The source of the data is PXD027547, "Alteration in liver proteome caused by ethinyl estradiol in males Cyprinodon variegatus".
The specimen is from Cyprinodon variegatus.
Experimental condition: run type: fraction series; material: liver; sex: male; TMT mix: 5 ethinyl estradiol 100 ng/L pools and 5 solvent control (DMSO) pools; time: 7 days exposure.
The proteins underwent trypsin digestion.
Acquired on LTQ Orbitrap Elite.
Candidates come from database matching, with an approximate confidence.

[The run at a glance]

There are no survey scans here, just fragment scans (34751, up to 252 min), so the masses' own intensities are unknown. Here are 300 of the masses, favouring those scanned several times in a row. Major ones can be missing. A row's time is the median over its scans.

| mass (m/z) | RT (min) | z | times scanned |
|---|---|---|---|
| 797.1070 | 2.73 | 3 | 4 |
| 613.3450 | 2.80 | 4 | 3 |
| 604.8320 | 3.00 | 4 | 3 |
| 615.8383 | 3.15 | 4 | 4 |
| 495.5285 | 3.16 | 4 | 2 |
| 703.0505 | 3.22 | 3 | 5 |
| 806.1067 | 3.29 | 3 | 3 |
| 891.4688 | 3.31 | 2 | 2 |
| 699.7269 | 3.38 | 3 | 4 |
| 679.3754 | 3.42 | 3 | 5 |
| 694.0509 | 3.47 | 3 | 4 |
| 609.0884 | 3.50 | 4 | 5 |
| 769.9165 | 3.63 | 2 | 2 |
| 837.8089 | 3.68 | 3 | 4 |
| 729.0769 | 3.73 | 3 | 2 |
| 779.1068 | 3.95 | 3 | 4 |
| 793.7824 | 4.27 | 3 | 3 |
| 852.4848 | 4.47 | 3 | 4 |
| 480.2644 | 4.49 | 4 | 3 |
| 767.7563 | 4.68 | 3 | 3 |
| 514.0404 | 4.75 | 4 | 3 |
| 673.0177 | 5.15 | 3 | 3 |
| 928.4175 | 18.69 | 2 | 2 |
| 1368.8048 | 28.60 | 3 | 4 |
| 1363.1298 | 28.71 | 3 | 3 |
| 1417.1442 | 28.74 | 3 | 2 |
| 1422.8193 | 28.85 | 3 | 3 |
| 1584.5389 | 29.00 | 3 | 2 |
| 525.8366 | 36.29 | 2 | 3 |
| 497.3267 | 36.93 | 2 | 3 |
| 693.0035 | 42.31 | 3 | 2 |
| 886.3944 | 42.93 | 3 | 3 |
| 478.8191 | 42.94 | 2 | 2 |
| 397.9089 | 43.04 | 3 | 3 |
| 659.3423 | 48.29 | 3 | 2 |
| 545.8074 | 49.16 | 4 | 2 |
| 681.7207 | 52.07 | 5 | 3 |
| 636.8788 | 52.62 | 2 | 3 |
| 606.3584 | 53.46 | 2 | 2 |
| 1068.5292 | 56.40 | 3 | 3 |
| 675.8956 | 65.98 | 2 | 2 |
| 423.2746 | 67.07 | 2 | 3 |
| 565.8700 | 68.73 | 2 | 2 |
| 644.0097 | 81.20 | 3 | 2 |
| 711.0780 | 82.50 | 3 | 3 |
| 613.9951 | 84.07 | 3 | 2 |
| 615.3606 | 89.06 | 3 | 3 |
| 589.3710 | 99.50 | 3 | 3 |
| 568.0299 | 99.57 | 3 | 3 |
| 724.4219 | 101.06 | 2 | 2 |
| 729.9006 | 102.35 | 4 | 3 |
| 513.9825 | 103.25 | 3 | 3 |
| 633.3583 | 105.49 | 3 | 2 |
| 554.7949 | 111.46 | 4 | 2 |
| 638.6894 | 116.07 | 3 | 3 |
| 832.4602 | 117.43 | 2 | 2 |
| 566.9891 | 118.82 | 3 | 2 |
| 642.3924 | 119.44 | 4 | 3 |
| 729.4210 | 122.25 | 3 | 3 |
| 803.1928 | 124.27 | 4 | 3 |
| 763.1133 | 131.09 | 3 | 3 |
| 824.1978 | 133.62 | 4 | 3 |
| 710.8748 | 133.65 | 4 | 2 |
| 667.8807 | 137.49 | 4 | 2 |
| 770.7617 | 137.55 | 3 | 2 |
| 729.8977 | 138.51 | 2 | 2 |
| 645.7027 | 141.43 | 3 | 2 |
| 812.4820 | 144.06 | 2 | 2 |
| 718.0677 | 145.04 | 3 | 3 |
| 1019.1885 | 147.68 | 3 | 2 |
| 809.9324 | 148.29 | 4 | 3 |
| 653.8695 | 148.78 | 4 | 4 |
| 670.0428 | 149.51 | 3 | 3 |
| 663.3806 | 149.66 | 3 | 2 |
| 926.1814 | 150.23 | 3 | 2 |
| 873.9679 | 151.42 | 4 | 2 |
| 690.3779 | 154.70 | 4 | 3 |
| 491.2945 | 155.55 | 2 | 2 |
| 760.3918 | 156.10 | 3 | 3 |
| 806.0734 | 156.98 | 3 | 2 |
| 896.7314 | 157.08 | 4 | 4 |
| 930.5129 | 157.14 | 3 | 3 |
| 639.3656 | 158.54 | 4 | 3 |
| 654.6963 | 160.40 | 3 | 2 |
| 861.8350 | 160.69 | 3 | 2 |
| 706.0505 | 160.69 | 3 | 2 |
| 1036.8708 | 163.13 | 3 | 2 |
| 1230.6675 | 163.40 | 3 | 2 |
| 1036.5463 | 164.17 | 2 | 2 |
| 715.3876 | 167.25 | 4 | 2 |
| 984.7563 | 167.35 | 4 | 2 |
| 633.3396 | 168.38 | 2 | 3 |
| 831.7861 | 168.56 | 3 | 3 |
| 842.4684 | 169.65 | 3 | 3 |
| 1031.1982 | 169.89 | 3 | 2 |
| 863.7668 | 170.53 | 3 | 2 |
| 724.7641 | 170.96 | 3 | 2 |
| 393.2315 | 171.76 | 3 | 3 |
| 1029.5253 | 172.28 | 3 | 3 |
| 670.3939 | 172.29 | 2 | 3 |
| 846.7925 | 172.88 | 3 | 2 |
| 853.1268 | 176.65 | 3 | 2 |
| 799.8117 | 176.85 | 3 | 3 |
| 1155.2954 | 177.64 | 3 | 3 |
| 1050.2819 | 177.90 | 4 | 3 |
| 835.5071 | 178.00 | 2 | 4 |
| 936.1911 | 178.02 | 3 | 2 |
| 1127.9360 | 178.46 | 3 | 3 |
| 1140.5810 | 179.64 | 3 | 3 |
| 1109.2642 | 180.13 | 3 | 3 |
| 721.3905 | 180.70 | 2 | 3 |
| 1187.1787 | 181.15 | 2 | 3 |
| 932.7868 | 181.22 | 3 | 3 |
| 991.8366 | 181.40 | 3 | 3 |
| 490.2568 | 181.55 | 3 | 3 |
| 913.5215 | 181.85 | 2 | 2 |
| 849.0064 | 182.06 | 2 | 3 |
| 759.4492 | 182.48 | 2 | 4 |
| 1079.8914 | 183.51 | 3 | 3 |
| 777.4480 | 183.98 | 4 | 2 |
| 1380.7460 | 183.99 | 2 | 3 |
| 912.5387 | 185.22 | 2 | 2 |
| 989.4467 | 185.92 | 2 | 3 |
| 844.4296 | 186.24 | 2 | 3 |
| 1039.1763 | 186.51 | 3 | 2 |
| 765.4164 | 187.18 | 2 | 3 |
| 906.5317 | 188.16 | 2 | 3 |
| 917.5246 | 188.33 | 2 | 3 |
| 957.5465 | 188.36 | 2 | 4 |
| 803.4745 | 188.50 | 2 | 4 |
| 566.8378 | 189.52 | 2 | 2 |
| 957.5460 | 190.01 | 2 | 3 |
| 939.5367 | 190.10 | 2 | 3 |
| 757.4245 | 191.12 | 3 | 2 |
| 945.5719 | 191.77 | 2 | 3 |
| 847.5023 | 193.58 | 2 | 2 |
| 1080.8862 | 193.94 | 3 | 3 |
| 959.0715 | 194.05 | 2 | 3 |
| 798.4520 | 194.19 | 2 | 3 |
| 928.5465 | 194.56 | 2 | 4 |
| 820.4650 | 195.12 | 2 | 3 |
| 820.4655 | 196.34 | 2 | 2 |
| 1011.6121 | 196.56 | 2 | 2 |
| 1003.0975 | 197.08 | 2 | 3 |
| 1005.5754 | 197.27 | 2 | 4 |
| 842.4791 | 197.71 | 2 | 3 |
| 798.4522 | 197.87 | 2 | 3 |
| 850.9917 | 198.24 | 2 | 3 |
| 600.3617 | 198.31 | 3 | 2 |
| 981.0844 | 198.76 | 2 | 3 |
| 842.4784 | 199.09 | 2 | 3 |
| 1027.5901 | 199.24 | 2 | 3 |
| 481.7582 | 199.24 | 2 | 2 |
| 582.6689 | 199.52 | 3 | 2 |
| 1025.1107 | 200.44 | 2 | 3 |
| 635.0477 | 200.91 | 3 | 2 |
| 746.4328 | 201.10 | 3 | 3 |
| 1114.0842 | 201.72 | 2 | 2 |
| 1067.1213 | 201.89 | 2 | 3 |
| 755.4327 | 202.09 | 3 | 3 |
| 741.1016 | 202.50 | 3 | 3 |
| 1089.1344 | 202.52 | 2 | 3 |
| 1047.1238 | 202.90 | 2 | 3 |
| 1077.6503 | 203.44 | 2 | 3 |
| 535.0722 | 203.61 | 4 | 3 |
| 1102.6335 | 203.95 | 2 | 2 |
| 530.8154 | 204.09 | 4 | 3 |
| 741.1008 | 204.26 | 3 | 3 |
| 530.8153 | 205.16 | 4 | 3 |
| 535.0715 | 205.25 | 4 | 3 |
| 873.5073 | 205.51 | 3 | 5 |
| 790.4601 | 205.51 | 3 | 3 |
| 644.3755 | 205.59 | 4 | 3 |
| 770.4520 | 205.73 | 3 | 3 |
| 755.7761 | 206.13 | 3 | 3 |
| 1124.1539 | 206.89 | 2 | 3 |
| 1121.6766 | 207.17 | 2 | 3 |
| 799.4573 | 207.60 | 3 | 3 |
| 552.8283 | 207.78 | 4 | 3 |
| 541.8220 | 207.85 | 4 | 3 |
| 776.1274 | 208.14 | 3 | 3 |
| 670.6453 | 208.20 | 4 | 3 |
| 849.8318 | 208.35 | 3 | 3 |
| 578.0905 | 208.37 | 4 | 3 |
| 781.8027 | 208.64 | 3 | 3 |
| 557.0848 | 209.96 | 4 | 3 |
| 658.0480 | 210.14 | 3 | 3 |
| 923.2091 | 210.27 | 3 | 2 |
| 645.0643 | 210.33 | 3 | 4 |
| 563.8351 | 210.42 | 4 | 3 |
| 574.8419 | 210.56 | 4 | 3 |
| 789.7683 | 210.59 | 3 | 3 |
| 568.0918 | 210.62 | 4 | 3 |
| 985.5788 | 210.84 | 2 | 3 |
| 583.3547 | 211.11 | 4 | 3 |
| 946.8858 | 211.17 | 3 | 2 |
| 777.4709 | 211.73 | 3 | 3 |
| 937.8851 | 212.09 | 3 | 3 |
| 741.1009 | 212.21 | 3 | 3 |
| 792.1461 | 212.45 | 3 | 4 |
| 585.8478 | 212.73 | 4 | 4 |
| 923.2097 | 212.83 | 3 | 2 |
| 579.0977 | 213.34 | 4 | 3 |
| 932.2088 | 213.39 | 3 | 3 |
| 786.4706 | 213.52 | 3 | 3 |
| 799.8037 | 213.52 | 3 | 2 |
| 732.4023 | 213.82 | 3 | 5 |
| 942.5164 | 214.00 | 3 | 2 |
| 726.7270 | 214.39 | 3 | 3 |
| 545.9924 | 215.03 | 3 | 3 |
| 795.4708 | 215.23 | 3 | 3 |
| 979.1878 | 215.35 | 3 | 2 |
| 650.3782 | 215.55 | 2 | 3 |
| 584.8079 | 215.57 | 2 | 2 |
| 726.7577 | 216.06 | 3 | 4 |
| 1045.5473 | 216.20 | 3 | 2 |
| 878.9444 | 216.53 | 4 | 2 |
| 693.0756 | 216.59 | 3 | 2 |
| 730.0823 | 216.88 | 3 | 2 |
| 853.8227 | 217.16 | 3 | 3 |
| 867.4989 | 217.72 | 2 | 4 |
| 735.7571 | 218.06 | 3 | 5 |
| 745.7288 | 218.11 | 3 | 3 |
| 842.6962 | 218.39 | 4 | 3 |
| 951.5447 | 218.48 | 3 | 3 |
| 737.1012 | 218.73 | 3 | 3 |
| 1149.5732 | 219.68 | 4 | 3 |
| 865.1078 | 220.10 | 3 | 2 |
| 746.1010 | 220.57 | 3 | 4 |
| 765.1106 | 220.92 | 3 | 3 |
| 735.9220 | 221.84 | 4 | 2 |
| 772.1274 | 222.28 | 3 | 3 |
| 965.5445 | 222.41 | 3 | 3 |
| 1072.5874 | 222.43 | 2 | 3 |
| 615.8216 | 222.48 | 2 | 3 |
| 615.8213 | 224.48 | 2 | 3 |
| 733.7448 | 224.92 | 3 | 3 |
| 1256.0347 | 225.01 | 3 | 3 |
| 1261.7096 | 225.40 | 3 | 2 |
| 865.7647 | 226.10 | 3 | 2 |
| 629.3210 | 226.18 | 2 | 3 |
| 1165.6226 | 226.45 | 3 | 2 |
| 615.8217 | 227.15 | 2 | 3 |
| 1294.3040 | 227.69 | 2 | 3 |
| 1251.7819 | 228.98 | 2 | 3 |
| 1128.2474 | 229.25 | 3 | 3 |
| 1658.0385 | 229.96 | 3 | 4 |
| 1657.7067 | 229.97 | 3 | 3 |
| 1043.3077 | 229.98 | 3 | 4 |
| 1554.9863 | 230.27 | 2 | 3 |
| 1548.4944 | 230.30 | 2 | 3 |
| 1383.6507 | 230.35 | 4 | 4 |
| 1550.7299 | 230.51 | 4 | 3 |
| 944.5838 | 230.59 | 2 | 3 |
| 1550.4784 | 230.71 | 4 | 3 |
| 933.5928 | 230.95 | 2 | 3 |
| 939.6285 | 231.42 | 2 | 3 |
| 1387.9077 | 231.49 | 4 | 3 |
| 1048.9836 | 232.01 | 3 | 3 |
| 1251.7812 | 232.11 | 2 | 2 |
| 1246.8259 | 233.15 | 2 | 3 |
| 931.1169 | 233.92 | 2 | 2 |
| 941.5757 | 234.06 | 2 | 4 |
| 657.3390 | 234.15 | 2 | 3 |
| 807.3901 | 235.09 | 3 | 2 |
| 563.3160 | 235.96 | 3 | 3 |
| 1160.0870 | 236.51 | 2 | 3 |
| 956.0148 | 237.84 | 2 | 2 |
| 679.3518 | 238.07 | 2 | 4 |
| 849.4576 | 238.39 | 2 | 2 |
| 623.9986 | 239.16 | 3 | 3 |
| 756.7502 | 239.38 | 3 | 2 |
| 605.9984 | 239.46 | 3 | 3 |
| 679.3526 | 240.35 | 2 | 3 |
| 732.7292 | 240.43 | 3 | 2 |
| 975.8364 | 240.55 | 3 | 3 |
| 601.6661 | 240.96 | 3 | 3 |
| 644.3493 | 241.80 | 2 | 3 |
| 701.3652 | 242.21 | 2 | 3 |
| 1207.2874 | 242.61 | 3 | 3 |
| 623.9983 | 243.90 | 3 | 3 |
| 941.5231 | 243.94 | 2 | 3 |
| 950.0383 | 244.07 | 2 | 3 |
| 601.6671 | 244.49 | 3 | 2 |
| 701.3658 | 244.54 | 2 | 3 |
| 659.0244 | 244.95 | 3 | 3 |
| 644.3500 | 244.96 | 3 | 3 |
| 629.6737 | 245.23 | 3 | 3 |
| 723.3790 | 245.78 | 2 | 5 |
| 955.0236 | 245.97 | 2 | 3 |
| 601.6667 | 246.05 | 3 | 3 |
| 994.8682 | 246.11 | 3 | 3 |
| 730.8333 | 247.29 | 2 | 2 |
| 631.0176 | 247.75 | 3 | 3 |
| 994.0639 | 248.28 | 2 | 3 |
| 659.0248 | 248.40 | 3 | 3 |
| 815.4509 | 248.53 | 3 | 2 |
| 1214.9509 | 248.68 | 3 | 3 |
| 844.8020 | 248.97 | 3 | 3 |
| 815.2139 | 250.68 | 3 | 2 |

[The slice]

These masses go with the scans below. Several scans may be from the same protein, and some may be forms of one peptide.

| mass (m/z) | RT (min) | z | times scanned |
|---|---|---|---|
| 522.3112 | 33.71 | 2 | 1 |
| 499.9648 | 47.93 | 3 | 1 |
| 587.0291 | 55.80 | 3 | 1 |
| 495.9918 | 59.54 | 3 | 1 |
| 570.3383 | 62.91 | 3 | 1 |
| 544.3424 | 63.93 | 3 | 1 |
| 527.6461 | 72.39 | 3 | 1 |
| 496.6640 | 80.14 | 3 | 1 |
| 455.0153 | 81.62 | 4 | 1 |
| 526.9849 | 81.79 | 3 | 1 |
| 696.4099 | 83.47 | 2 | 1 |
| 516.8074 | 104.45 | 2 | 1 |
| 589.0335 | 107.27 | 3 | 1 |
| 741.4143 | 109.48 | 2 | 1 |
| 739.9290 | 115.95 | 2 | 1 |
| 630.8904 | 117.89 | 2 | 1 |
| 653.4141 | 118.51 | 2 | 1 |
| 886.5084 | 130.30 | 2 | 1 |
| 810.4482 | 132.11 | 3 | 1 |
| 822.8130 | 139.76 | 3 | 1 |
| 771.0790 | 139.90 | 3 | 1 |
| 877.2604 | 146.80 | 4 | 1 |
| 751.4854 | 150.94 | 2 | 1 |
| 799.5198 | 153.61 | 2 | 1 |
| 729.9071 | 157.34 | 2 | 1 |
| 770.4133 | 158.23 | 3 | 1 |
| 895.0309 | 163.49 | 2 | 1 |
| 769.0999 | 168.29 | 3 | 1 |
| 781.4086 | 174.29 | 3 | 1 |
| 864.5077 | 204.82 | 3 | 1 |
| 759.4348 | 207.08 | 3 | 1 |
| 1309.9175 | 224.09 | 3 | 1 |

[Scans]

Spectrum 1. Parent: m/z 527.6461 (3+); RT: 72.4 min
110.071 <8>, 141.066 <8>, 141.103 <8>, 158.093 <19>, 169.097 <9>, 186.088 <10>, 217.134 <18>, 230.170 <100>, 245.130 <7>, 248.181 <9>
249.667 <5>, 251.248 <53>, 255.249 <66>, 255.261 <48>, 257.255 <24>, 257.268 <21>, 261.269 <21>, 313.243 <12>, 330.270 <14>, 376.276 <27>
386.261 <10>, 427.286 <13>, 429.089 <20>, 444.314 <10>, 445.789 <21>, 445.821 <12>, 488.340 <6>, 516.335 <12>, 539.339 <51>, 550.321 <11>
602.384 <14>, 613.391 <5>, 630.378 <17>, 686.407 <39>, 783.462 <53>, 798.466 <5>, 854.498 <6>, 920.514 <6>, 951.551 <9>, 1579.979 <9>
Ions assigned: y1 at 376.276, y2 at 539.339, y3 at 686.407, y4 at 783.462, y5 at 854.498, y6 at 951.551, b2 at 186.088, b4 at 630.378, b6 at 798.466, a2 at 158.093, a4 at 602.384, int. ASK[TMT6plex] at 516.335, int. ASK[TMT6plex]P at 613.391, tag ion at 230.170
Candidates, best first: {"NASK[TMT6plex]PAPFYK[TMT6plex]": "99%"}

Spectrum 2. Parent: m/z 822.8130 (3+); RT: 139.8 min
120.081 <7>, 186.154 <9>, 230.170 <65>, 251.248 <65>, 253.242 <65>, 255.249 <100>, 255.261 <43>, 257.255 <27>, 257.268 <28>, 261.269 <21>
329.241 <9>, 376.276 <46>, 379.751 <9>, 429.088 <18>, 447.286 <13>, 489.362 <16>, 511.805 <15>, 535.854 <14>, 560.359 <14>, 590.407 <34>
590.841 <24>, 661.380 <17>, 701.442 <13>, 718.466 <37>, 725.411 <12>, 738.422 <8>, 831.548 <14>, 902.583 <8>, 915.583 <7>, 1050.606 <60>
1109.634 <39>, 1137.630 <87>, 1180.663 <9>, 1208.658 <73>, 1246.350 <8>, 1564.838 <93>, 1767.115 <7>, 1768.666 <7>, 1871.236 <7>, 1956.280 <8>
Ions assigned: y1 at 376.276, y2 at 489.362, y3 at 590.407, y4 at 718.466, y5 at 831.548, y6 at 902.583, b3++ at 379.751, b5 at 1050.606, b6 at 1137.630, b7 at 1208.658, b8++ at 661.380, b9++ at 725.411, b10 at 1564.838, y4-NH3 at 701.442, a6 at 1109.634, tag ion at 230.170
Candidates, best first: {"[TMT6plex]-K[TMT6plex]GNYESALQDAIQTIK[TMT6plex]": "99%"}

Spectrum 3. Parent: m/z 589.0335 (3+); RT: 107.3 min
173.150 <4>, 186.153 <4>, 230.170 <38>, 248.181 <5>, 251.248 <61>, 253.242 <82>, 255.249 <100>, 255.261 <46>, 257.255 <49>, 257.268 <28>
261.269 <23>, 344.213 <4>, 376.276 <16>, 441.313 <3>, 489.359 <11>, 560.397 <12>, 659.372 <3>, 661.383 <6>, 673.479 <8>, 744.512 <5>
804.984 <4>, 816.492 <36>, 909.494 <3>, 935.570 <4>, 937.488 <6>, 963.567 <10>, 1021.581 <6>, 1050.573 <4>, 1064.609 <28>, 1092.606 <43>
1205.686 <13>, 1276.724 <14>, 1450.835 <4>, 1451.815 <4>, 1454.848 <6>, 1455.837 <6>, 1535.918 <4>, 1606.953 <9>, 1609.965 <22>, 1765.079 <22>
Ions assigned: y1 at 376.276, y2 at 489.359, y3 at 560.397, y4 at 673.479, y7 at 1064.609, b1 at 344.213, b3 at 816.492, b4 at 963.567, b5 at 1092.606, b6 at 1205.686, b7 at 1276.724, a4 at 935.570, p at 1765.079, tag ion at 230.170
Candidates, best first: {"[TMT6plex]-NK[TMT6plex]DFELALK[TMT6plex]": "99%"}

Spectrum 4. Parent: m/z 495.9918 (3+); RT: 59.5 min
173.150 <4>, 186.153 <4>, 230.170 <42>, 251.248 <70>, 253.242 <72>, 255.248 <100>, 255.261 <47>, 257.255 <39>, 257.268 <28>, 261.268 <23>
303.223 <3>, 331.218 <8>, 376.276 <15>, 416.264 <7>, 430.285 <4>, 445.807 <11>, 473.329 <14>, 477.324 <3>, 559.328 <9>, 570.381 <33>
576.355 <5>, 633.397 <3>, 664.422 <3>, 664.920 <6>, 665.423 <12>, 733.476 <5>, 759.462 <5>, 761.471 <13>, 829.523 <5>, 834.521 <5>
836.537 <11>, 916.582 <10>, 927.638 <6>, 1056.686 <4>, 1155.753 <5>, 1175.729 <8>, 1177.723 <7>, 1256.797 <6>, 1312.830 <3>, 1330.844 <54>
Ions assigned: y1 at 376.276, y2 at 473.329, y3 at 570.381, y4 at 927.638, y5 at 1056.686, y6 at 1155.753, b1 at 331.218, b2 at 430.285, b3 at 559.328, b4 at 916.582, a1 at 303.223, tag ion at 230.170
Candidates, best first: {"[TMT6plex]-TVEK[TMT6plex]PPK[TMT6plex]": "99%"}

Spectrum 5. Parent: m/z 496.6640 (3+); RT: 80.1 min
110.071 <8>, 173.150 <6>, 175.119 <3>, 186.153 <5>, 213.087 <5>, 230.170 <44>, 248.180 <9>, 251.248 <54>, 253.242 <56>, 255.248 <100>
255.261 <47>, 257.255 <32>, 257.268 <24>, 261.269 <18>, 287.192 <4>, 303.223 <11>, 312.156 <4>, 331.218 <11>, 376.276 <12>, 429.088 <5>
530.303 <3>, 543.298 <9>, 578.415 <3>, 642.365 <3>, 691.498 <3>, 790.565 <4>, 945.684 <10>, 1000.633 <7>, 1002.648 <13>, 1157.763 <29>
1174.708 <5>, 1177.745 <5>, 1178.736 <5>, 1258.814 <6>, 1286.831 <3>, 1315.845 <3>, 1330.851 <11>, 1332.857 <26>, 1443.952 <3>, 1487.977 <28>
Ions assigned: y1 at 376.276, y4 at 945.684, y6 at 1157.763, b1 at 331.218, b3 at 543.298, b4 at 642.365, a1 at 303.223, p at 1487.977, tag ion at 230.170
Candidates, best first: {"[TMT6plex]-TPDVLK[TMT6plex]K[TMT6plex]": "90%"}

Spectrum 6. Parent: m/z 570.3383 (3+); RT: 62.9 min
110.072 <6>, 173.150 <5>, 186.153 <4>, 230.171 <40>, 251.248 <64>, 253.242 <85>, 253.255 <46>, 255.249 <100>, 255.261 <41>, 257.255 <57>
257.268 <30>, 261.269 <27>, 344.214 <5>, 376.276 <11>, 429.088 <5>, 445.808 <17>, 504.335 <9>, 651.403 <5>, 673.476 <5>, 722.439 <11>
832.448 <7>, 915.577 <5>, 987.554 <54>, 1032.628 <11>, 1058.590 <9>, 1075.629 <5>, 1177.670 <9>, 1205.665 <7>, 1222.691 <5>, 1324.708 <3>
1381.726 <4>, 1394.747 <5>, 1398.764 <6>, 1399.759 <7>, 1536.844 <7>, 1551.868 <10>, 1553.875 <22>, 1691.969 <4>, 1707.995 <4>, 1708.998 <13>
Ions assigned: y1 at 376.276, y2 at 504.335, y3 at 651.403, y4 at 722.439, b1 at 344.214, b5 at 987.554, b6 at 1058.590, b7 at 1205.665, a2 at 673.476, a7 at 1177.670, p at 1708.998, tag ion at 230.171
Candidates, best first: {"[TMT6plex]-NK[TMT6plex]GNDAFQK[TMT6plex]": "99%"}

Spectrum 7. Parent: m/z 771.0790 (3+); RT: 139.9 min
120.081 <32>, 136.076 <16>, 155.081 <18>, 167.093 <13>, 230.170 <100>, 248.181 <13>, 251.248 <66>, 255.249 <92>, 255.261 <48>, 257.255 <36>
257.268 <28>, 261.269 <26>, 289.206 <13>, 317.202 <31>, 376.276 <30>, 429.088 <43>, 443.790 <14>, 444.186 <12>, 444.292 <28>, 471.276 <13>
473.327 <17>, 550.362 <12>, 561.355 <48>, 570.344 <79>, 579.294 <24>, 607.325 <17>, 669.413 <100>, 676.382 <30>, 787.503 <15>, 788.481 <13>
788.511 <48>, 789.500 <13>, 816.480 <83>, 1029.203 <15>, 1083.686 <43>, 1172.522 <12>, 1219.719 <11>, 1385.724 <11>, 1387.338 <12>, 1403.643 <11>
Ions assigned: y1 at 376.276, y3 at 561.355, y4 at 676.382, b1 at 317.202, b3 at 471.276, b4 at 570.344, b5 at 669.413, b6 at 816.480, a1 at 289.206, a6 at 788.481, imm. F at 120.081, imm. Y at 136.076, tag ion at 230.170
Candidates, best first: {"[TMT6plex]-SPGVVFLPGYGSNMN[Deamidated]GQK[TMT6plex]": "75%"}

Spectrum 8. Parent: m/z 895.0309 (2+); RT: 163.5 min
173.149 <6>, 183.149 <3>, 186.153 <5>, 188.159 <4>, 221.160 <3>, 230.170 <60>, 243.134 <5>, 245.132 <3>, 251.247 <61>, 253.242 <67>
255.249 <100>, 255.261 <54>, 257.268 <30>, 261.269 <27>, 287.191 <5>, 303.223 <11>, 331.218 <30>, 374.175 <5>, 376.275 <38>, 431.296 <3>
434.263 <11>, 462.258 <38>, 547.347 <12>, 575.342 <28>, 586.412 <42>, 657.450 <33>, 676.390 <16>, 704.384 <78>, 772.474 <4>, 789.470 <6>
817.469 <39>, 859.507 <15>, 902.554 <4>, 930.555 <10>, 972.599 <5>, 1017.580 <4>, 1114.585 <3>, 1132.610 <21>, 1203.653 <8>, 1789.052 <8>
Ions assigned: y1 at 376.275, y3 at 586.412, y4 at 657.450, y5 at 772.474, y6 at 859.507, y7 at 972.599, b1 at 331.218, b2 at 462.258, b3 at 575.342, b4 at 704.384, b5 at 817.469, b6 at 930.555, b7 at 1017.580, b8 at 1132.610, b9 at 1203.653, a1 at 303.223, a2 at 434.263, a3 at 547.347, a4 at 676.390, a5 at 789.470, a6 at 902.554, p at 1789.052, int. LE at 243.134, int. ML at 245.132, int. MLE at 374.175, tag ion at 230.170
Candidates, best first: {"[TMT6plex]-TMLELISDAPIK[TMT6plex]": "99%"}

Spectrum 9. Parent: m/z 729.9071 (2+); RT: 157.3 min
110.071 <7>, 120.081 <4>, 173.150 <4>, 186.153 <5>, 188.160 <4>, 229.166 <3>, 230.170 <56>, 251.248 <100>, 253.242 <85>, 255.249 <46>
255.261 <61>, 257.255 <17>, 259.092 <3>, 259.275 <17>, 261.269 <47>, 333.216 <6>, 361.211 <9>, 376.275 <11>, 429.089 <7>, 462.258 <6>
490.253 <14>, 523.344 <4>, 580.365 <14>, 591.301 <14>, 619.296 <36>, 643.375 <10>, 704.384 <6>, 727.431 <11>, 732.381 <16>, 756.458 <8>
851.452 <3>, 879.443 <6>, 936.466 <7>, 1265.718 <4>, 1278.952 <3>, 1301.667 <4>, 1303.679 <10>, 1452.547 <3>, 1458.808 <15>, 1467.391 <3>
Ions assigned: y1 at 376.275, y2 at 523.344, y3 at 580.365, y4 at 727.431, b1 at 361.211, b2 at 490.253, b3 at 619.296, b4 at 732.381, b5 at 879.443, b6 at 936.466, a1 at 333.216, a2 at 462.258, a3 at 591.301, a4 at 704.384, a5 at 851.452, p at 1458.808, imm. F at 120.081, tag ion at 230.170
Candidates, best first: {"[TMT6plex]-MEELFGFK[TMT6plex]": "99%"}

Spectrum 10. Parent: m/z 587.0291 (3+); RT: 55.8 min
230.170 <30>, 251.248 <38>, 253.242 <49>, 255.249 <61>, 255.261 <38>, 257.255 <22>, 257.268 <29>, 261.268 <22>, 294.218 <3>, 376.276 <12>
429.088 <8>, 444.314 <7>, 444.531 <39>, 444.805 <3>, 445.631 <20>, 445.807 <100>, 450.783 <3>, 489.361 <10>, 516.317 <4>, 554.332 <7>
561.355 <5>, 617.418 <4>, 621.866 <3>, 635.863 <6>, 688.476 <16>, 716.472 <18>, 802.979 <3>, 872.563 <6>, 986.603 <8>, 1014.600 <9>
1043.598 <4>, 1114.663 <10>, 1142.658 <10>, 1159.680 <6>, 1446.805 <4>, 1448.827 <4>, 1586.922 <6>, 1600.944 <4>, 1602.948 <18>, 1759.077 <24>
Ions assigned: y1 at 376.276, y2 at 489.361, y3 at 617.418, y7 at 1043.598, b1++ at 294.218, b2 at 716.472, b4++ at 450.783, b5 at 1014.600, b6 at 1142.658, b7++ at 635.863, a2 at 688.476, a5 at 986.603, a6 at 1114.663, p at 1759.077, tag ion at 230.170
Candidates, best first: {"[TMT6plex]-K[TMT6plex]EPSNQQLK[TMT6plex]": "90%"}

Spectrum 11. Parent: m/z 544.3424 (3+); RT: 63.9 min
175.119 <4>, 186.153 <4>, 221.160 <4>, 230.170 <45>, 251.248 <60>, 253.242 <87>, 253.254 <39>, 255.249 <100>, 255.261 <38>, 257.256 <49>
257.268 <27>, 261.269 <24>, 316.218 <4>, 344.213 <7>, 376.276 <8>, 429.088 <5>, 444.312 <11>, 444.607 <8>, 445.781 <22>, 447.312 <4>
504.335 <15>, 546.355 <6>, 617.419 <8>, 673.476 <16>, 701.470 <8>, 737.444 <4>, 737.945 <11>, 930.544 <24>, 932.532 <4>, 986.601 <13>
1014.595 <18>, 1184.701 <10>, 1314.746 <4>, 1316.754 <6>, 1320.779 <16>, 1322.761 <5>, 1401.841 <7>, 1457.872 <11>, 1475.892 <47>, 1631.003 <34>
Ions assigned: y1 at 376.276, y2 at 447.312, y3 at 504.335, y4 at 617.419, y7 at 930.544, b1 at 344.213, b2 at 701.470, b5 at 1014.595, b7 at 1184.701, a1 at 316.218, a2 at 673.476, a5 at 986.601, p at 1631.003, tag ion at 230.170
Candidates, best first: {"[TMT6plex]-NK[TMT6plex]PSELGAK[TMT6plex]": "90%"}

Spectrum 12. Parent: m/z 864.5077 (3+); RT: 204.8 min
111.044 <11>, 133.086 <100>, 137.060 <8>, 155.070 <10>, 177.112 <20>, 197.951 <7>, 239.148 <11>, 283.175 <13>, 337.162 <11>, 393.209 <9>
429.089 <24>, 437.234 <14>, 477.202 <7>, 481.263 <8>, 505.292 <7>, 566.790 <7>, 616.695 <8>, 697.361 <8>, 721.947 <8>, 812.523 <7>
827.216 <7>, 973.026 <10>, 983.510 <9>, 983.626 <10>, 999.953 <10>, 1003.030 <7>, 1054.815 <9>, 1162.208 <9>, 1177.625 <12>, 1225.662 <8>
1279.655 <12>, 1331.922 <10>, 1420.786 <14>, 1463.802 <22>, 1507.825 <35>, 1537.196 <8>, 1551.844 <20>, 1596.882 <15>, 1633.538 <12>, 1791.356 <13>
Ions assigned: no ion series assigned
Candidates, best first: no confident match

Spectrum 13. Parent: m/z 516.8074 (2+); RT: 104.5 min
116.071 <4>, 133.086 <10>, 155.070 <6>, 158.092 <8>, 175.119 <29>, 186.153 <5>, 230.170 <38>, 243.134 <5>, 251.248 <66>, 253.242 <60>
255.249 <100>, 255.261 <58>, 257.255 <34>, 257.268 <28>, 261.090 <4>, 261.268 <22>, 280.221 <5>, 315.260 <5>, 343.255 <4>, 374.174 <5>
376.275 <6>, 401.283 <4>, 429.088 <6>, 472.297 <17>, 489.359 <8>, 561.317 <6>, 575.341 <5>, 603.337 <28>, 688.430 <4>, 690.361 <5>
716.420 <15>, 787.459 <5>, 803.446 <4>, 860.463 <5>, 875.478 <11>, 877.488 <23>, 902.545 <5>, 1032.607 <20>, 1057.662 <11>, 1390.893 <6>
Ions assigned: y1 at 175.119, y5 at 561.317, y6 at 690.361, b1 at 343.255, b2 at 472.297, b3 at 603.337, b4 at 716.420, b5 at 787.459, y1-NH3 at 158.092, a1 at 315.260, a3 at 575.341, a4 at 688.430, p at 1032.607, tag ion at 230.170
Candidates, best first: {"[TMT6plex]-LEMLAAR": "99%"}

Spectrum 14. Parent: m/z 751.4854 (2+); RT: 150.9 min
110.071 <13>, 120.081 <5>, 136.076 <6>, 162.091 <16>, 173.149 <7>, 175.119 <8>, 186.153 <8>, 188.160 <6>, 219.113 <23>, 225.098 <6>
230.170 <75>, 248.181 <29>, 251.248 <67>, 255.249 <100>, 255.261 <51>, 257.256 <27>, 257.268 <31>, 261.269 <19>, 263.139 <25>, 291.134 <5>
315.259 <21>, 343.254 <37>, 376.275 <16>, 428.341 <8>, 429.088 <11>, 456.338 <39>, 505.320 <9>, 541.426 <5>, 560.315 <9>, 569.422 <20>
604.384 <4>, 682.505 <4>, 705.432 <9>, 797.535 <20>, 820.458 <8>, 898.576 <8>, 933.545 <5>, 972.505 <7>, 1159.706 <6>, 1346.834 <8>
Ions assigned: y1 at 376.275, y2 at 505.320, y3 at 604.384, y4 at 705.432, y5 at 820.458, y6 at 933.545, y8 at 1159.706, b1 at 343.254, b2 at 456.338, b3 at 569.422, b4 at 682.505, b5 at 797.535, b6 at 898.576, a1 at 315.259, a2 at 428.341, a3 at 541.426, tag ion at 230.170
Candidates, best first: {"[TMT6plex]-LLLLDTVEK[TMT6plex]": "99%"}

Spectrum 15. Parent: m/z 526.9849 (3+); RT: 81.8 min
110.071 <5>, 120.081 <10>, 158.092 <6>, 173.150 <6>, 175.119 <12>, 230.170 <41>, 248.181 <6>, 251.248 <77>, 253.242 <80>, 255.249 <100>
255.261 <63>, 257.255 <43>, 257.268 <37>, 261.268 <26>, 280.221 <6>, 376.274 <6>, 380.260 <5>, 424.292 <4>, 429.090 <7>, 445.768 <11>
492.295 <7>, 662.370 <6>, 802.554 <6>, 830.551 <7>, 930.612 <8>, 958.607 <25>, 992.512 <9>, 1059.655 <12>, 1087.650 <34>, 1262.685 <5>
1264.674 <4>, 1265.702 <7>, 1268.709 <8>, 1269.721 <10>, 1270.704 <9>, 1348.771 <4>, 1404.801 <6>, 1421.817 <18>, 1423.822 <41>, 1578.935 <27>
Ions assigned: y1 at 175.119, y4 at 492.295, y9 at 992.512, b3++ at 380.260, b4 at 830.551, b5 at 958.607, b6 at 1087.650, y1-NH3 at 158.092, a4 at 802.554, a5 at 930.612, a6 at 1059.655, p at 1578.935, imm. F at 120.081, tag ion at 230.170
Candidates, best first: {"[TMT6plex]-K[TMT6plex]ATAQEFLGR": "99%"}

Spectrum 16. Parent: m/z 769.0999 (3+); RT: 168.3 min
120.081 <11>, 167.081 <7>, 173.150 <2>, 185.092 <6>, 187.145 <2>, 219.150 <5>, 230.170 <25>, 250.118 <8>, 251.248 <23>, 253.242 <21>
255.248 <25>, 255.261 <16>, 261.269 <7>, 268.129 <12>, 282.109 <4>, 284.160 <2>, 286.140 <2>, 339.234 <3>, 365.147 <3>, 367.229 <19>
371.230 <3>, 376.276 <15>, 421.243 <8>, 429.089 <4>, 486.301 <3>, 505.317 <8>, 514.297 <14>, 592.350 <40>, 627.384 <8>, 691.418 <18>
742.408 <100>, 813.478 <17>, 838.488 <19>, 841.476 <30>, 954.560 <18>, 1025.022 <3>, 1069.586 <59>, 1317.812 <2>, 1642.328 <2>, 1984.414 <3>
Ions assigned: y1 at 376.276, y2 at 505.317, y3 at 592.350, y4 at 691.418, y5 at 838.488, b1 at 367.229, b2 at 514.297, b3 at 627.384, b4 at 742.408, b5 at 841.476, b5++ at 421.243, b6 at 954.560, b7 at 1069.586, a1 at 339.234, a2 at 486.301, a5 at 813.478, int. PS-H2O at 167.081, int. PS at 185.092, int. PST-H2O at 268.129, int. PST at 286.140, imm. F at 120.081, tag ion at 230.170
Candidates, best first: {"[TMT6plex]-HFLDVIDPSTLFVSEK[TMT6plex]": "99%"}

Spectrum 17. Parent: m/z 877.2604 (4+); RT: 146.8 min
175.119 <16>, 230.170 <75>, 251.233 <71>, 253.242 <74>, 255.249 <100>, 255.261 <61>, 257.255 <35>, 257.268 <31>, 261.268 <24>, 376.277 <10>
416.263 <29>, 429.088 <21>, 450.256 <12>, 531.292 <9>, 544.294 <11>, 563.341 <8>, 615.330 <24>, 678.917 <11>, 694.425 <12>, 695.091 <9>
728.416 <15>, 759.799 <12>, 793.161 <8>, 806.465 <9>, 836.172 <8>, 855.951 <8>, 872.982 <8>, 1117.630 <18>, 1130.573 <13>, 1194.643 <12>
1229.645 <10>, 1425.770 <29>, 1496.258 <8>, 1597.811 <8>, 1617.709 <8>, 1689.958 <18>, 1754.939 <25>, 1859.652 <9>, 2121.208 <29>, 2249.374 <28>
Ions assigned: y1 at 175.119, y3 at 416.263, y4 at 531.292, y9 at 1130.573, y10 at 1229.645, y12 at 1425.770, b3 at 544.294, b4 at 615.330, b5 at 728.416, b13+++ at 694.425, b15+++ at 759.799, tag ion at 230.170
Candidates, best first: {"[TMT6plex]-EGQALVAEK[TMT6plex]PELK[TMT6plex]PVVQQTLEDLQR": "90%"}

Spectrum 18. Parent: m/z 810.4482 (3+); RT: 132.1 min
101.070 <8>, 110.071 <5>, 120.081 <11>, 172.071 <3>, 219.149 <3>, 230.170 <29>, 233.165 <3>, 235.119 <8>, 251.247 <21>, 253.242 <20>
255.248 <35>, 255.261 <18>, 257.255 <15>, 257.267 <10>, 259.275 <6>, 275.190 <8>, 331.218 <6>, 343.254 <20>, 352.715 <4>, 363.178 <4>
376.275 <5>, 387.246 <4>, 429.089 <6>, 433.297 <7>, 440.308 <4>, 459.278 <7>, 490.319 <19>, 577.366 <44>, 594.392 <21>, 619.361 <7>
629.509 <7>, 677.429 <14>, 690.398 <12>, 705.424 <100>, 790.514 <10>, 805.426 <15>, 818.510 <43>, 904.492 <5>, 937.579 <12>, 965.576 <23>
Ions assigned: y1 at 376.275, y2 at 433.297, y3 at 490.319, y4 at 619.361, y5 at 690.398, y6 at 805.426, y7 at 904.492, b1 at 343.254, b2 at 440.308, b3 at 577.366, b4 at 705.424, b5 at 818.510, b6 at 965.576, a4 at 677.429, a5 at 790.514, a6 at 937.579, int. NG at 172.071, int. PH at 235.119, int. PHQ at 363.178, imm. Q at 101.070, imm. H at 110.071, imm. F at 120.081, tag ion at 230.170
Candidates, best first: {"[TMT6plex]-IPHQLFINGEFVDAEGGK[TMT6plex]": "99%"}

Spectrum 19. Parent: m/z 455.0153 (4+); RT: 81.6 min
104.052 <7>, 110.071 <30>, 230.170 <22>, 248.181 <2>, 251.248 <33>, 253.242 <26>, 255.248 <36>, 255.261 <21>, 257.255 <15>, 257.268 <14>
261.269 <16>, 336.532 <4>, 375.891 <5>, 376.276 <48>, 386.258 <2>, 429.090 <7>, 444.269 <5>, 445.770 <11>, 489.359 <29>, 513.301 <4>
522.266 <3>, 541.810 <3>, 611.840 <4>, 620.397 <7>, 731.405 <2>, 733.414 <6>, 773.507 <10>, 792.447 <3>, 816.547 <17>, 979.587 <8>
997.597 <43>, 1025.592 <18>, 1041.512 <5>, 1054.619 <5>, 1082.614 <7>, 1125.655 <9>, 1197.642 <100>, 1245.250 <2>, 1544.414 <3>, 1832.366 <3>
Ions assigned: y1 at 376.276, y2 at 489.359, y3 at 620.397, y5 at 792.447, b2 at 773.507, b4 at 1025.592, b4++ at 513.301, b5 at 1082.614, b5++ at 541.810, b6 at 1197.642, a4 at 997.597, a5 at 1054.619, imm. M at 104.052, imm. H at 110.071, tag ion at 230.170
Candidates, best first: {"[TMT6plex]-WK[TMT6plex]DHGDMLK[TMT6plex]": "99%"}

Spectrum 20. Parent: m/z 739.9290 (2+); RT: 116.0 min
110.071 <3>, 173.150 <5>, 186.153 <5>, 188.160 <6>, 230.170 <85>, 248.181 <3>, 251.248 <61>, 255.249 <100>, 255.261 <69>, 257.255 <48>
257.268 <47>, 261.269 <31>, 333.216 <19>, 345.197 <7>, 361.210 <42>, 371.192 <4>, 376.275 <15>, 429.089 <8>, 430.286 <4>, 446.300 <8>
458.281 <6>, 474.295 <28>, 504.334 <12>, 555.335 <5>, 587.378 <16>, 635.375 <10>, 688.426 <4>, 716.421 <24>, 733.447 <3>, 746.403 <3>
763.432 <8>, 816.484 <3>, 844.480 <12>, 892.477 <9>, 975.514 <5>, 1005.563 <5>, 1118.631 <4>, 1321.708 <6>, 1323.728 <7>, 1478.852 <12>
Ions assigned: y1 at 376.275, y2 at 504.334, y3 at 635.375, y4 at 763.432, y5 at 892.477, y6 at 1005.563, b1 at 361.210, b2 at 474.295, b3 at 587.378, b4 at 716.421, b5 at 844.480, b6 at 975.514, y4-NH3 at 746.403, a1 at 333.216, a2 at 446.300, a4 at 688.426, a5 at 816.484, p at 1478.852, int. LEQ at 371.192, tag ion at 230.170
Candidates, best first: {"[TMT6plex]-MILEQMQK[TMT6plex]": "99%"}

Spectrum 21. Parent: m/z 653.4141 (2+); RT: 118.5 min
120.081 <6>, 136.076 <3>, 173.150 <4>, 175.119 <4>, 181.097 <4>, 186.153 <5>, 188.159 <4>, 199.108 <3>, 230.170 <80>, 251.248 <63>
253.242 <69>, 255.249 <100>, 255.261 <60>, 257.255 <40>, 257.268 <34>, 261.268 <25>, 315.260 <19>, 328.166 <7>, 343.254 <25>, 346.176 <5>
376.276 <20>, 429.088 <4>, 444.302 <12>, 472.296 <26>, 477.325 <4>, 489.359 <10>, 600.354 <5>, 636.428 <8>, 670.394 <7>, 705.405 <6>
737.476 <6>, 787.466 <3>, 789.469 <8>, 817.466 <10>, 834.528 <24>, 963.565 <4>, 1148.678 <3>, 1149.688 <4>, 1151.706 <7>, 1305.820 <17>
Ions assigned: y1 at 376.276, y2 at 489.359, y3 at 636.428, y4 at 737.476, y5 at 834.528, y6 at 963.565, b1 at 343.254, b2 at 472.296, b4 at 670.394, b5 at 817.466, a1 at 315.260, a2 at 444.302, a5 at 789.469, p at 1305.820, int. PTF-H2O at 328.166, int. PTF at 346.176, imm. F at 120.081, tag ion at 230.170
Candidates, best first: {"[TMT6plex]-LEPTFIK[TMT6plex]": "99%"}

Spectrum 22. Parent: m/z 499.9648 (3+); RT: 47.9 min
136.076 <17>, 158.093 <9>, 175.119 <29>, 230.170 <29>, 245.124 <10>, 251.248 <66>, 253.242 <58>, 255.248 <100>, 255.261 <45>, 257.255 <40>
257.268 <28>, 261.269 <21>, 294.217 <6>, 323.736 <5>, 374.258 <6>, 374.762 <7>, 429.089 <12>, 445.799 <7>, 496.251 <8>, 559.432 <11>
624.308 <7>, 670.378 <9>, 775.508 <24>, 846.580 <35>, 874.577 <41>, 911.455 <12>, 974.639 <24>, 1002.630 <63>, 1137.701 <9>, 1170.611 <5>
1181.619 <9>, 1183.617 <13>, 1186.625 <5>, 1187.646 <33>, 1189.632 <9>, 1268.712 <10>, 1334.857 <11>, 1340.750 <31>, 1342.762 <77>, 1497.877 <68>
Ions assigned: y1 at 175.119, y4 at 496.251, y5 at 624.308, y8 at 911.455, b1++ at 294.217, b3 at 775.508, b4 at 874.577, b5 at 1002.630, y1-NH3 at 158.093, y2-NH3 at 245.124, a1 at 559.432, a4 at 846.580, a5 at 974.639, p at 1497.877, imm. Y at 136.076, tag ion at 230.170
Candidates, best first: {"[TMT6plex]-K[TMT6plex]STVQYASR": "99%"}

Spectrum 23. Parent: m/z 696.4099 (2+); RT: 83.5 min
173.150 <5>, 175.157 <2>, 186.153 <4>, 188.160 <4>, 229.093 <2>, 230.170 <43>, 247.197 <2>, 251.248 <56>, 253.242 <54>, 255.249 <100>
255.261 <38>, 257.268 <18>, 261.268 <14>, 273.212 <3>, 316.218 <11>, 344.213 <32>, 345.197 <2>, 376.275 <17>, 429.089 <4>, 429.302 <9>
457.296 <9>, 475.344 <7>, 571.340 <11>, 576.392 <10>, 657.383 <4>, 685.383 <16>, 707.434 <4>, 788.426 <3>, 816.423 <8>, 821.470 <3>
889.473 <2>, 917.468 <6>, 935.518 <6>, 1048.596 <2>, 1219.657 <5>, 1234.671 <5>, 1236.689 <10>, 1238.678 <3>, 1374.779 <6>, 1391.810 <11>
Ions assigned: y1 at 376.275, y2 at 475.344, y3 at 576.392, y4 at 707.434, y5 at 821.470, y6 at 935.518, y7 at 1048.596, b1 at 344.213, b2 at 457.296, b3 at 571.340, b4 at 685.383, b5 at 816.423, b6 at 917.468, a1 at 316.218, a2 at 429.302, a4 at 657.383, a5 at 788.426, a6 at 889.473, p at 1391.810, tag ion at 230.170
Candidates, best first: {"[TMT6plex]-NINNMTVK[TMT6plex]": "99%"}

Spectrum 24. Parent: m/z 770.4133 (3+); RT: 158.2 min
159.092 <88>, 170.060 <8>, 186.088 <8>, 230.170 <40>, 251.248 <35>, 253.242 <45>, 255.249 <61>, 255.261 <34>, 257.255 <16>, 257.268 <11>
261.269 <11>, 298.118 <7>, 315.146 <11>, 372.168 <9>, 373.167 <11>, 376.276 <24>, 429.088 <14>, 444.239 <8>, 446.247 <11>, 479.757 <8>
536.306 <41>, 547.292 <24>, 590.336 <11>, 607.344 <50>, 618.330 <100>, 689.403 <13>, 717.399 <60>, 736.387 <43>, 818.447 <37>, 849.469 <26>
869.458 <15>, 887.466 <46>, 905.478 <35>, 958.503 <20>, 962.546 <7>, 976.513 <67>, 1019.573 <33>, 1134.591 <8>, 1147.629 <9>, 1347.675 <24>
Ions assigned: y1 at 376.276, y2 at 536.306, y3 at 607.344, y4 at 736.387, y5 at 849.469, y6 at 962.546, y7 at 1019.573, y8 at 1147.629, b2 at 446.247, b3 at 547.292, b4 at 618.330, b5 at 717.399, b6 at 818.447, b7 at 905.478, b8 at 976.513, b11 at 1347.675, b7-H2O at 887.466, b8-H2O at 958.503, a4 at 590.336, a5 at 689.403, int. QG at 186.088, int. WQ at 315.146, int. WQG at 372.168, imm. W at 159.092, tag ion at 230.170
Candidates, best first: {"[TMT6plex]-SETAVTSAWQGLLEAC[Carbamidomethyl]K[TMT6plex]": "99%"}

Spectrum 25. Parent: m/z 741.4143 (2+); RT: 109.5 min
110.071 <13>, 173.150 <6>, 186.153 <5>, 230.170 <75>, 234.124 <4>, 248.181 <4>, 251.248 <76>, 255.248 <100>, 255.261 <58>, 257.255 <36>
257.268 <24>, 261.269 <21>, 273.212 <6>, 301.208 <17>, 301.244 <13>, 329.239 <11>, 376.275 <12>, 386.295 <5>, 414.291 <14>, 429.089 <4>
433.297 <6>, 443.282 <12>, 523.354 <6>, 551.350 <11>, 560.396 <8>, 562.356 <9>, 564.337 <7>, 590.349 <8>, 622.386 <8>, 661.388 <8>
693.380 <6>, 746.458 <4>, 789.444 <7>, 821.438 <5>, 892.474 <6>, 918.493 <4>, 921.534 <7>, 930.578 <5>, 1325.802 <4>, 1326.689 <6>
Ions assigned: y1 at 376.275, y2 at 433.297, y3 at 564.337, y4 at 693.380, y5 at 821.438, y6 at 892.474, b1 at 329.239, b2 at 443.282, b3 at 590.349, b4 at 661.388, b5 at 789.444, b6 at 918.493, a1 at 301.244, a3 at 562.356, tag ion at 230.170
Candidates, best first: {"[TMT6plex]-VNFAQEMGK[TMT6plex]": "99%"}
Further peaks fit a co-eluting peptide: [TMT6plex]-ALHALADALK[TMT6plex] (2+, m/z 740.97): b2 at 414.291, b3 at 551.350, y3 at 560.396, b4 at 622.386, y5 at 746.458, b7 at 921.534, y7 at 930.578

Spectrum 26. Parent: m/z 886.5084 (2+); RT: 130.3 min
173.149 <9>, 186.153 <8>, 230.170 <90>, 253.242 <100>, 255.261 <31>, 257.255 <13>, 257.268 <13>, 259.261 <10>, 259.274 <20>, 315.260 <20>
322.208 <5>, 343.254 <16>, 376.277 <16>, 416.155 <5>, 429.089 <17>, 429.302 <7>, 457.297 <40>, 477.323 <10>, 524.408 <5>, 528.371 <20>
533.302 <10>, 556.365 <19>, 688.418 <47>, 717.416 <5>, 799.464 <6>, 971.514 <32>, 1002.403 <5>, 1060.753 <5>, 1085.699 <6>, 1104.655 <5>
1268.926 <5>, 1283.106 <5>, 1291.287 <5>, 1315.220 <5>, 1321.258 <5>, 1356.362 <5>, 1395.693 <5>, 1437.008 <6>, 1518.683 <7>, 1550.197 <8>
Ions assigned: y1 at 376.277, y2 at 477.323, y4 at 688.418, b1 at 343.254, b2 at 457.297, b3 at 556.365, b5 at 799.464, b7 at 971.514, a1 at 315.260, a2 at 429.302, a3 at 528.371, int. WGGD at 416.155, tag ion at 230.170
Candidates, best first: {"[TMT6plex]-INVWGGDLPNTK[TMT6plex]": "99%"}

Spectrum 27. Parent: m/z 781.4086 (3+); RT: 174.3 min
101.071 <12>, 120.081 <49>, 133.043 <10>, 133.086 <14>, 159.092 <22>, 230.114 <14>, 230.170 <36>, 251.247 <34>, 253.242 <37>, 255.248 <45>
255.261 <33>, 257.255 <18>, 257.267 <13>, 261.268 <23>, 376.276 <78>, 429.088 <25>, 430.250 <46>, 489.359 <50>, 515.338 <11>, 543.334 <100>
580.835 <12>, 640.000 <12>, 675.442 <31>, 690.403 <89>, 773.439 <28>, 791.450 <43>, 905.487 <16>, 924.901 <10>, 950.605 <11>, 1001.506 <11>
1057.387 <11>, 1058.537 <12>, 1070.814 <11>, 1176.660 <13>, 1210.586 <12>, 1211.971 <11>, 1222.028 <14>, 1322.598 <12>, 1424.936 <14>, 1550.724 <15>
Ions assigned: y1 at 376.276, y2 at 489.359, y3 at 675.442, y5 at 905.487, b2 at 430.250, b3 at 543.334, b4 at 690.403, b5 at 791.450, b5-H2O at 773.439, a3 at 515.338, int. TQ at 230.114, imm. Q at 101.071, imm. F at 120.081, imm. C(cam) at 133.043, imm. W at 159.092, tag ion at 230.170
Candidates, best first: {"[TMT6plex]-AEIFTQSC[Carbamidomethyl]SALDDWLK[TMT6plex]": "99%"}

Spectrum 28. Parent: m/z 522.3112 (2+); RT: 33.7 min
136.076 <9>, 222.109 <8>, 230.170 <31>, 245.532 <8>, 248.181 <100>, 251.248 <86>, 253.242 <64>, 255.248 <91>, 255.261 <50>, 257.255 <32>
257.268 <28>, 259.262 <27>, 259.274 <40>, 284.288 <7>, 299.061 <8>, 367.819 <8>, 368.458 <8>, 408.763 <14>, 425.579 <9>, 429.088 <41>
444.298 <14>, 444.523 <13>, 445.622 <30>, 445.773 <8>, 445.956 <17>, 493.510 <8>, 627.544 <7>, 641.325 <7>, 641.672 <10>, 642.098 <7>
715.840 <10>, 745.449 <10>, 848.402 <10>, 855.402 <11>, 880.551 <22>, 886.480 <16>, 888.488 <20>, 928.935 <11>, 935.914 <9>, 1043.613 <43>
Ions assigned: no ion series assigned
Candidates, best first: unidentified

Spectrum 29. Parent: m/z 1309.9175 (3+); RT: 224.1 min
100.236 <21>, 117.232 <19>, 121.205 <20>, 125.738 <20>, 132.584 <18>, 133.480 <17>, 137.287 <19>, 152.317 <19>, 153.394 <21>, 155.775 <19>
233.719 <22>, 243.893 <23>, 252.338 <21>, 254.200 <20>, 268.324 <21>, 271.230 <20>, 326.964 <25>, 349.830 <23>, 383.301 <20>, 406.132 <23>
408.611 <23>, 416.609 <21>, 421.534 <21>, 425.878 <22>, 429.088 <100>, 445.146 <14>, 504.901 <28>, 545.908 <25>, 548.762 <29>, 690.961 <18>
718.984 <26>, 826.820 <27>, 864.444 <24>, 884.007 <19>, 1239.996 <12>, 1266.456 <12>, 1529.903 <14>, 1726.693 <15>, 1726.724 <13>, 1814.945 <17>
Ions assigned: no ion series assigned
Candidates, best first: unidentified

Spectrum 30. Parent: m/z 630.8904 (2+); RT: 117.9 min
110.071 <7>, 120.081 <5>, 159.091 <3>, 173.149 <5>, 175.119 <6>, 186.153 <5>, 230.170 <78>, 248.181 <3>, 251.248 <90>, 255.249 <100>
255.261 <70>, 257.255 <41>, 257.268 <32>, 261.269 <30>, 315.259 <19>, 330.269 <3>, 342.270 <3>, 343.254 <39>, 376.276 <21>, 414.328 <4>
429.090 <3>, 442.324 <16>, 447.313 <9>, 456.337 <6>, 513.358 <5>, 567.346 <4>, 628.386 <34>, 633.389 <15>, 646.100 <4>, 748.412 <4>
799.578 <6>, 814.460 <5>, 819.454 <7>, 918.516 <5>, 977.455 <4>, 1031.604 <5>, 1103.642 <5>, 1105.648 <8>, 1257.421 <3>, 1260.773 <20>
Ions assigned: y1 at 376.276, y2 at 447.313, y3 at 633.389, y4 at 748.412, y5 at 819.454, y6 at 918.516, b1 at 343.254, b2 at 442.324, b3 at 513.358, b4 at 628.386, b5 at 814.460, a1 at 315.259, a2 at 414.328, p at 1260.773, imm. W at 159.091, tag ion at 230.170
Candidates, best first: {"[TMT6plex]-LVADWAK[TMT6plex]": "99%"}

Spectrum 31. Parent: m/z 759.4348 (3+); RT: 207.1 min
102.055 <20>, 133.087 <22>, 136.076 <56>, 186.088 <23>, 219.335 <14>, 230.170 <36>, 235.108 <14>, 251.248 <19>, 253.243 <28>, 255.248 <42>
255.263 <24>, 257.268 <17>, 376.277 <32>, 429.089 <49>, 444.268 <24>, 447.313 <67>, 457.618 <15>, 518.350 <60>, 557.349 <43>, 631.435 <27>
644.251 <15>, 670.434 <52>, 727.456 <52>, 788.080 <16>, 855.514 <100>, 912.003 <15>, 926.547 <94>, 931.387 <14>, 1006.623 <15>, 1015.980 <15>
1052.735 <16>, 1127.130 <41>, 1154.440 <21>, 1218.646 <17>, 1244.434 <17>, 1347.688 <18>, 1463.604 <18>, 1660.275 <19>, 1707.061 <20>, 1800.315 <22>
Ions assigned: y1 at 376.277, y2 at 447.313, y3 at 518.350, y4 at 631.435, b2 at 444.268, b3 at 557.349, b4 at 670.434, b5 at 727.456, b6 at 855.514, b7 at 926.547, b9 at 1218.646, b10 at 1347.688, int. GQ at 186.088, int. AY at 235.108, imm. E at 102.055, imm. Y at 136.076, tag ion at 230.170
Candidates, best first: {"[TMT6plex]-VDLLGQAYEELGQLAAK[TMT6plex]": "99%"}

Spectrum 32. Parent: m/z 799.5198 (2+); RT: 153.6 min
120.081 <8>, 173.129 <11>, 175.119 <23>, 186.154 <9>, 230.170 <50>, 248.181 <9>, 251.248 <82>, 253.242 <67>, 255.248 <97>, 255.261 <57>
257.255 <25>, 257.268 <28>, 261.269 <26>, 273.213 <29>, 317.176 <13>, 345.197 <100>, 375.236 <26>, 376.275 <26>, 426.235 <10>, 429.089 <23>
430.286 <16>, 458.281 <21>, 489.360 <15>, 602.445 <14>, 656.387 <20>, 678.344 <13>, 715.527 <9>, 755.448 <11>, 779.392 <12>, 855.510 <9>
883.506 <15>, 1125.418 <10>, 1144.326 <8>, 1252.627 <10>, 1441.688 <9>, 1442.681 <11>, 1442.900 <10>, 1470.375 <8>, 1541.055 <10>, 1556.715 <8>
Ions assigned: y1 at 376.275, y2 at 489.360, y3 at 602.445, y4 at 715.527, b1 at 345.197, b2 at 458.281, b4 at 656.387, b5 at 755.448, b6 at 883.506, a2 at 430.286, a6 at 855.510, int. PTVQ at 426.235, tag ion at 230.170
Candidates, best first: {"[TMT6plex]-DLPTVQLLIK[TMT6plex]": "99%"}

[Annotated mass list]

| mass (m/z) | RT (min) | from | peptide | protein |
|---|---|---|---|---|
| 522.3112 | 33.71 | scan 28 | unlabelled | - |
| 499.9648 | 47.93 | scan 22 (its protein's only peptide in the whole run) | [TMT6plex]-K[TMT6plex]STVQYASR | Palmitoyl-protein thioesterase ABHD10, mitochondrial (A0A3Q2DA43) (rests on one peptide) |
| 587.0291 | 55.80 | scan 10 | [TMT6plex]-K[TMT6plex]EPSNQQLK[TMT6plex] | Stress-induced-phosphoprotein 1 (A0A3Q2DAR3) |
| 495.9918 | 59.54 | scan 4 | [TMT6plex]-TVEK[TMT6plex]PPK[TMT6plex] | Spectrin beta chain (A0A3Q2GIH4) |
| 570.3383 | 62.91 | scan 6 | [TMT6plex]-NK[TMT6plex]GNDAFQK[TMT6plex] | Stress-induced-phosphoprotein 1 (A0A3Q2DAR3) |
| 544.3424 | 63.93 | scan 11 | [TMT6plex]-NK[TMT6plex]PSELGAK[TMT6plex] | Stress-induced-phosphoprotein 1 (A0A3Q2DAR3) |
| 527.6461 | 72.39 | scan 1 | NASK[TMT6plex]PAPFYK[TMT6plex] | Sidoreflexin (A0A3Q2D0X1) |
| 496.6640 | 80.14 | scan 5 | [TMT6plex]-TPDVLK[TMT6plex]K[TMT6plex] | Stress-induced-phosphoprotein 1 (A0A3Q2DAR3) |
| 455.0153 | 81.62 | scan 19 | [TMT6plex]-WK[TMT6plex]DHGDMLK[TMT6plex] | Vitamin K-dependent gamma-carboxylase (A0A3Q2DWF2) |
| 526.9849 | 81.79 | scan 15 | [TMT6plex]-K[TMT6plex]ATAQEFLGR | Stress-induced-phosphoprotein 1 (A0A3Q2DAR3) |
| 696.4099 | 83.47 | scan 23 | [TMT6plex]-NINNMTVK[TMT6plex] | Aldehyde dehydrogenase domain-containing protein (A0A3Q2FSW7) |
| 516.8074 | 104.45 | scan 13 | [TMT6plex]-LEMLAAR | Spectrin beta chain (A0A3Q2GIH4) |
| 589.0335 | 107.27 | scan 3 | [TMT6plex]-NK[TMT6plex]DFELALK[TMT6plex] | Stress-induced-phosphoprotein 1 (A0A3Q2DAR3) |
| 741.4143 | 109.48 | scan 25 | [TMT6plex]-VNFAQEMGK[TMT6plex] | Pyruvate kinase (A0A3Q2DAL9) |
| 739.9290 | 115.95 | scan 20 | [TMT6plex]-MILEQMQK[TMT6plex] | Stress-induced-phosphoprotein 1 (A0A3Q2DAR3) |
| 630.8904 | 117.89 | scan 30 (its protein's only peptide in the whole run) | [TMT6plex]-LVADWAK[TMT6plex] | NACHT, LRR and PYD domains-containing protein 12-like (A0A3Q2D2C2) (rests on one peptide) |
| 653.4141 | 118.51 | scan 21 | [TMT6plex]-LEPTFIK[TMT6plex] | Stress-induced-phosphoprotein 1 (A0A3Q2DAR3) |
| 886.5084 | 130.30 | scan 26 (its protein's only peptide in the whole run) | [TMT6plex]-INVWGGDLPNTK[TMT6plex] | Ependymin-1-like (A0A3Q2G5J9) (rests on one peptide) |
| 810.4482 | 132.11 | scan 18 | [TMT6plex]-IPHQLFINGEFVDAEGGK[TMT6plex] | Aldehyde dehydrogenase domain-containing protein (A0A3Q2FSW7) |
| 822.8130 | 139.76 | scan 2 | [TMT6plex]-K[TMT6plex]GNYESALQDAIQTIK[TMT6plex] | Stress-induced-phosphoprotein 1 (A0A3Q2DAR3) |
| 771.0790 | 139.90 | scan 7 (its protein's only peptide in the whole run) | [TMT6plex]-SPGVVFLPGYGSNMN[Deamidated]GQK[TMT6plex] (uncertain) | Palmitoyl-protein thioesterase ABHD10, mitochondrial (A0A3Q2DA43), if the peptide is right (rests on one peptide) |
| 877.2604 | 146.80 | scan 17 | [TMT6plex]-EGQALVAEK[TMT6plex]PELK[TMT6plex]PVVQQTLEDLQR | Spectrin beta chain (A0A3Q2GIH4) |
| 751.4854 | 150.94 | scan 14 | [TMT6plex]-LLLLDTVEK[TMT6plex] | Spectrin beta chain (A0A3Q2GIH4) |
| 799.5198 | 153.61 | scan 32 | [TMT6plex]-DLPTVQLLIK[TMT6plex] | Spectrin beta chain (A0A3Q2GIH4) |
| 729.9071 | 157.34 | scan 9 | [TMT6plex]-MEELFGFK[TMT6plex] | Vitamin K-dependent gamma-carboxylase (A0A3Q2DWF2) |
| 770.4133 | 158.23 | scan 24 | [TMT6plex]-SETAVTSAWQGLLEAC[Carbamidomethyl]K[TMT6plex] | Spectrin beta chain (A0A3Q2GIH4) |
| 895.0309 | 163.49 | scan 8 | [TMT6plex]-TMLELISDAPIK[TMT6plex] | Heterogeneous nuclear ribonucleoprotein K (A0A3Q2DTJ8) |
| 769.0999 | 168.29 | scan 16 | [TMT6plex]-HFLDVIDPSTLFVSEK[TMT6plex] | Sidoreflexin (A0A3Q2D0X1) |
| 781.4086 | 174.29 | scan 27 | [TMT6plex]-AEIFTQSC[Carbamidomethyl]SALDDWLK[TMT6plex] | Spectrin beta chain (A0A3Q2GIH4) |
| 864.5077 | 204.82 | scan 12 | unlabelled | - |
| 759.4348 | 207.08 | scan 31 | [TMT6plex]-VDLLGQAYEELGQLAAK[TMT6plex] | Spectrin beta chain (A0A3Q2GIH4) |
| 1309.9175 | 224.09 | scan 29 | unlabelled | - |

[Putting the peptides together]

- Scans 1 and 16: 2 peptides of Sidoreflexin (A0A3Q2D0X1). These scans cover residues 25-40 and 135-144 of its 322 residues.
- Scans 2, 3, 5, 6, 10, 11, 15, 20 and 21: 9 peptides of Stress-induced-phosphoprotein 1 (A0A3Q2DAR3). These scans cover residues 51-66, 78-87, 101-109, 161-169, 238-246, 332-338, 365-373, 423-429 and 506-513 of its 543 residues.
- Scans 4, 13, 14, 17, 24, 27, 31 and 32: 8 peptides of Spectrin beta chain (A0A3Q2GIH4). These scans cover residues 263-269, 334-340, 527-543, 1247-1271, 1293-1308, 1427-1436, 1795-1811 and 1815-1823 of its 2197 residues.
- Scans 9 and 19: 2 peptides of Vitamin K-dependent gamma-carboxylase (A0A3Q2DWF2). These scans cover residues 38-45 and 454-462 of its 767 residues.
- Scans 18 and 23: 2 peptides of Aldehyde dehydrogenase domain-containing protein (A0A3Q2FSW7). These scans cover residues 9-34 of its 216 residues.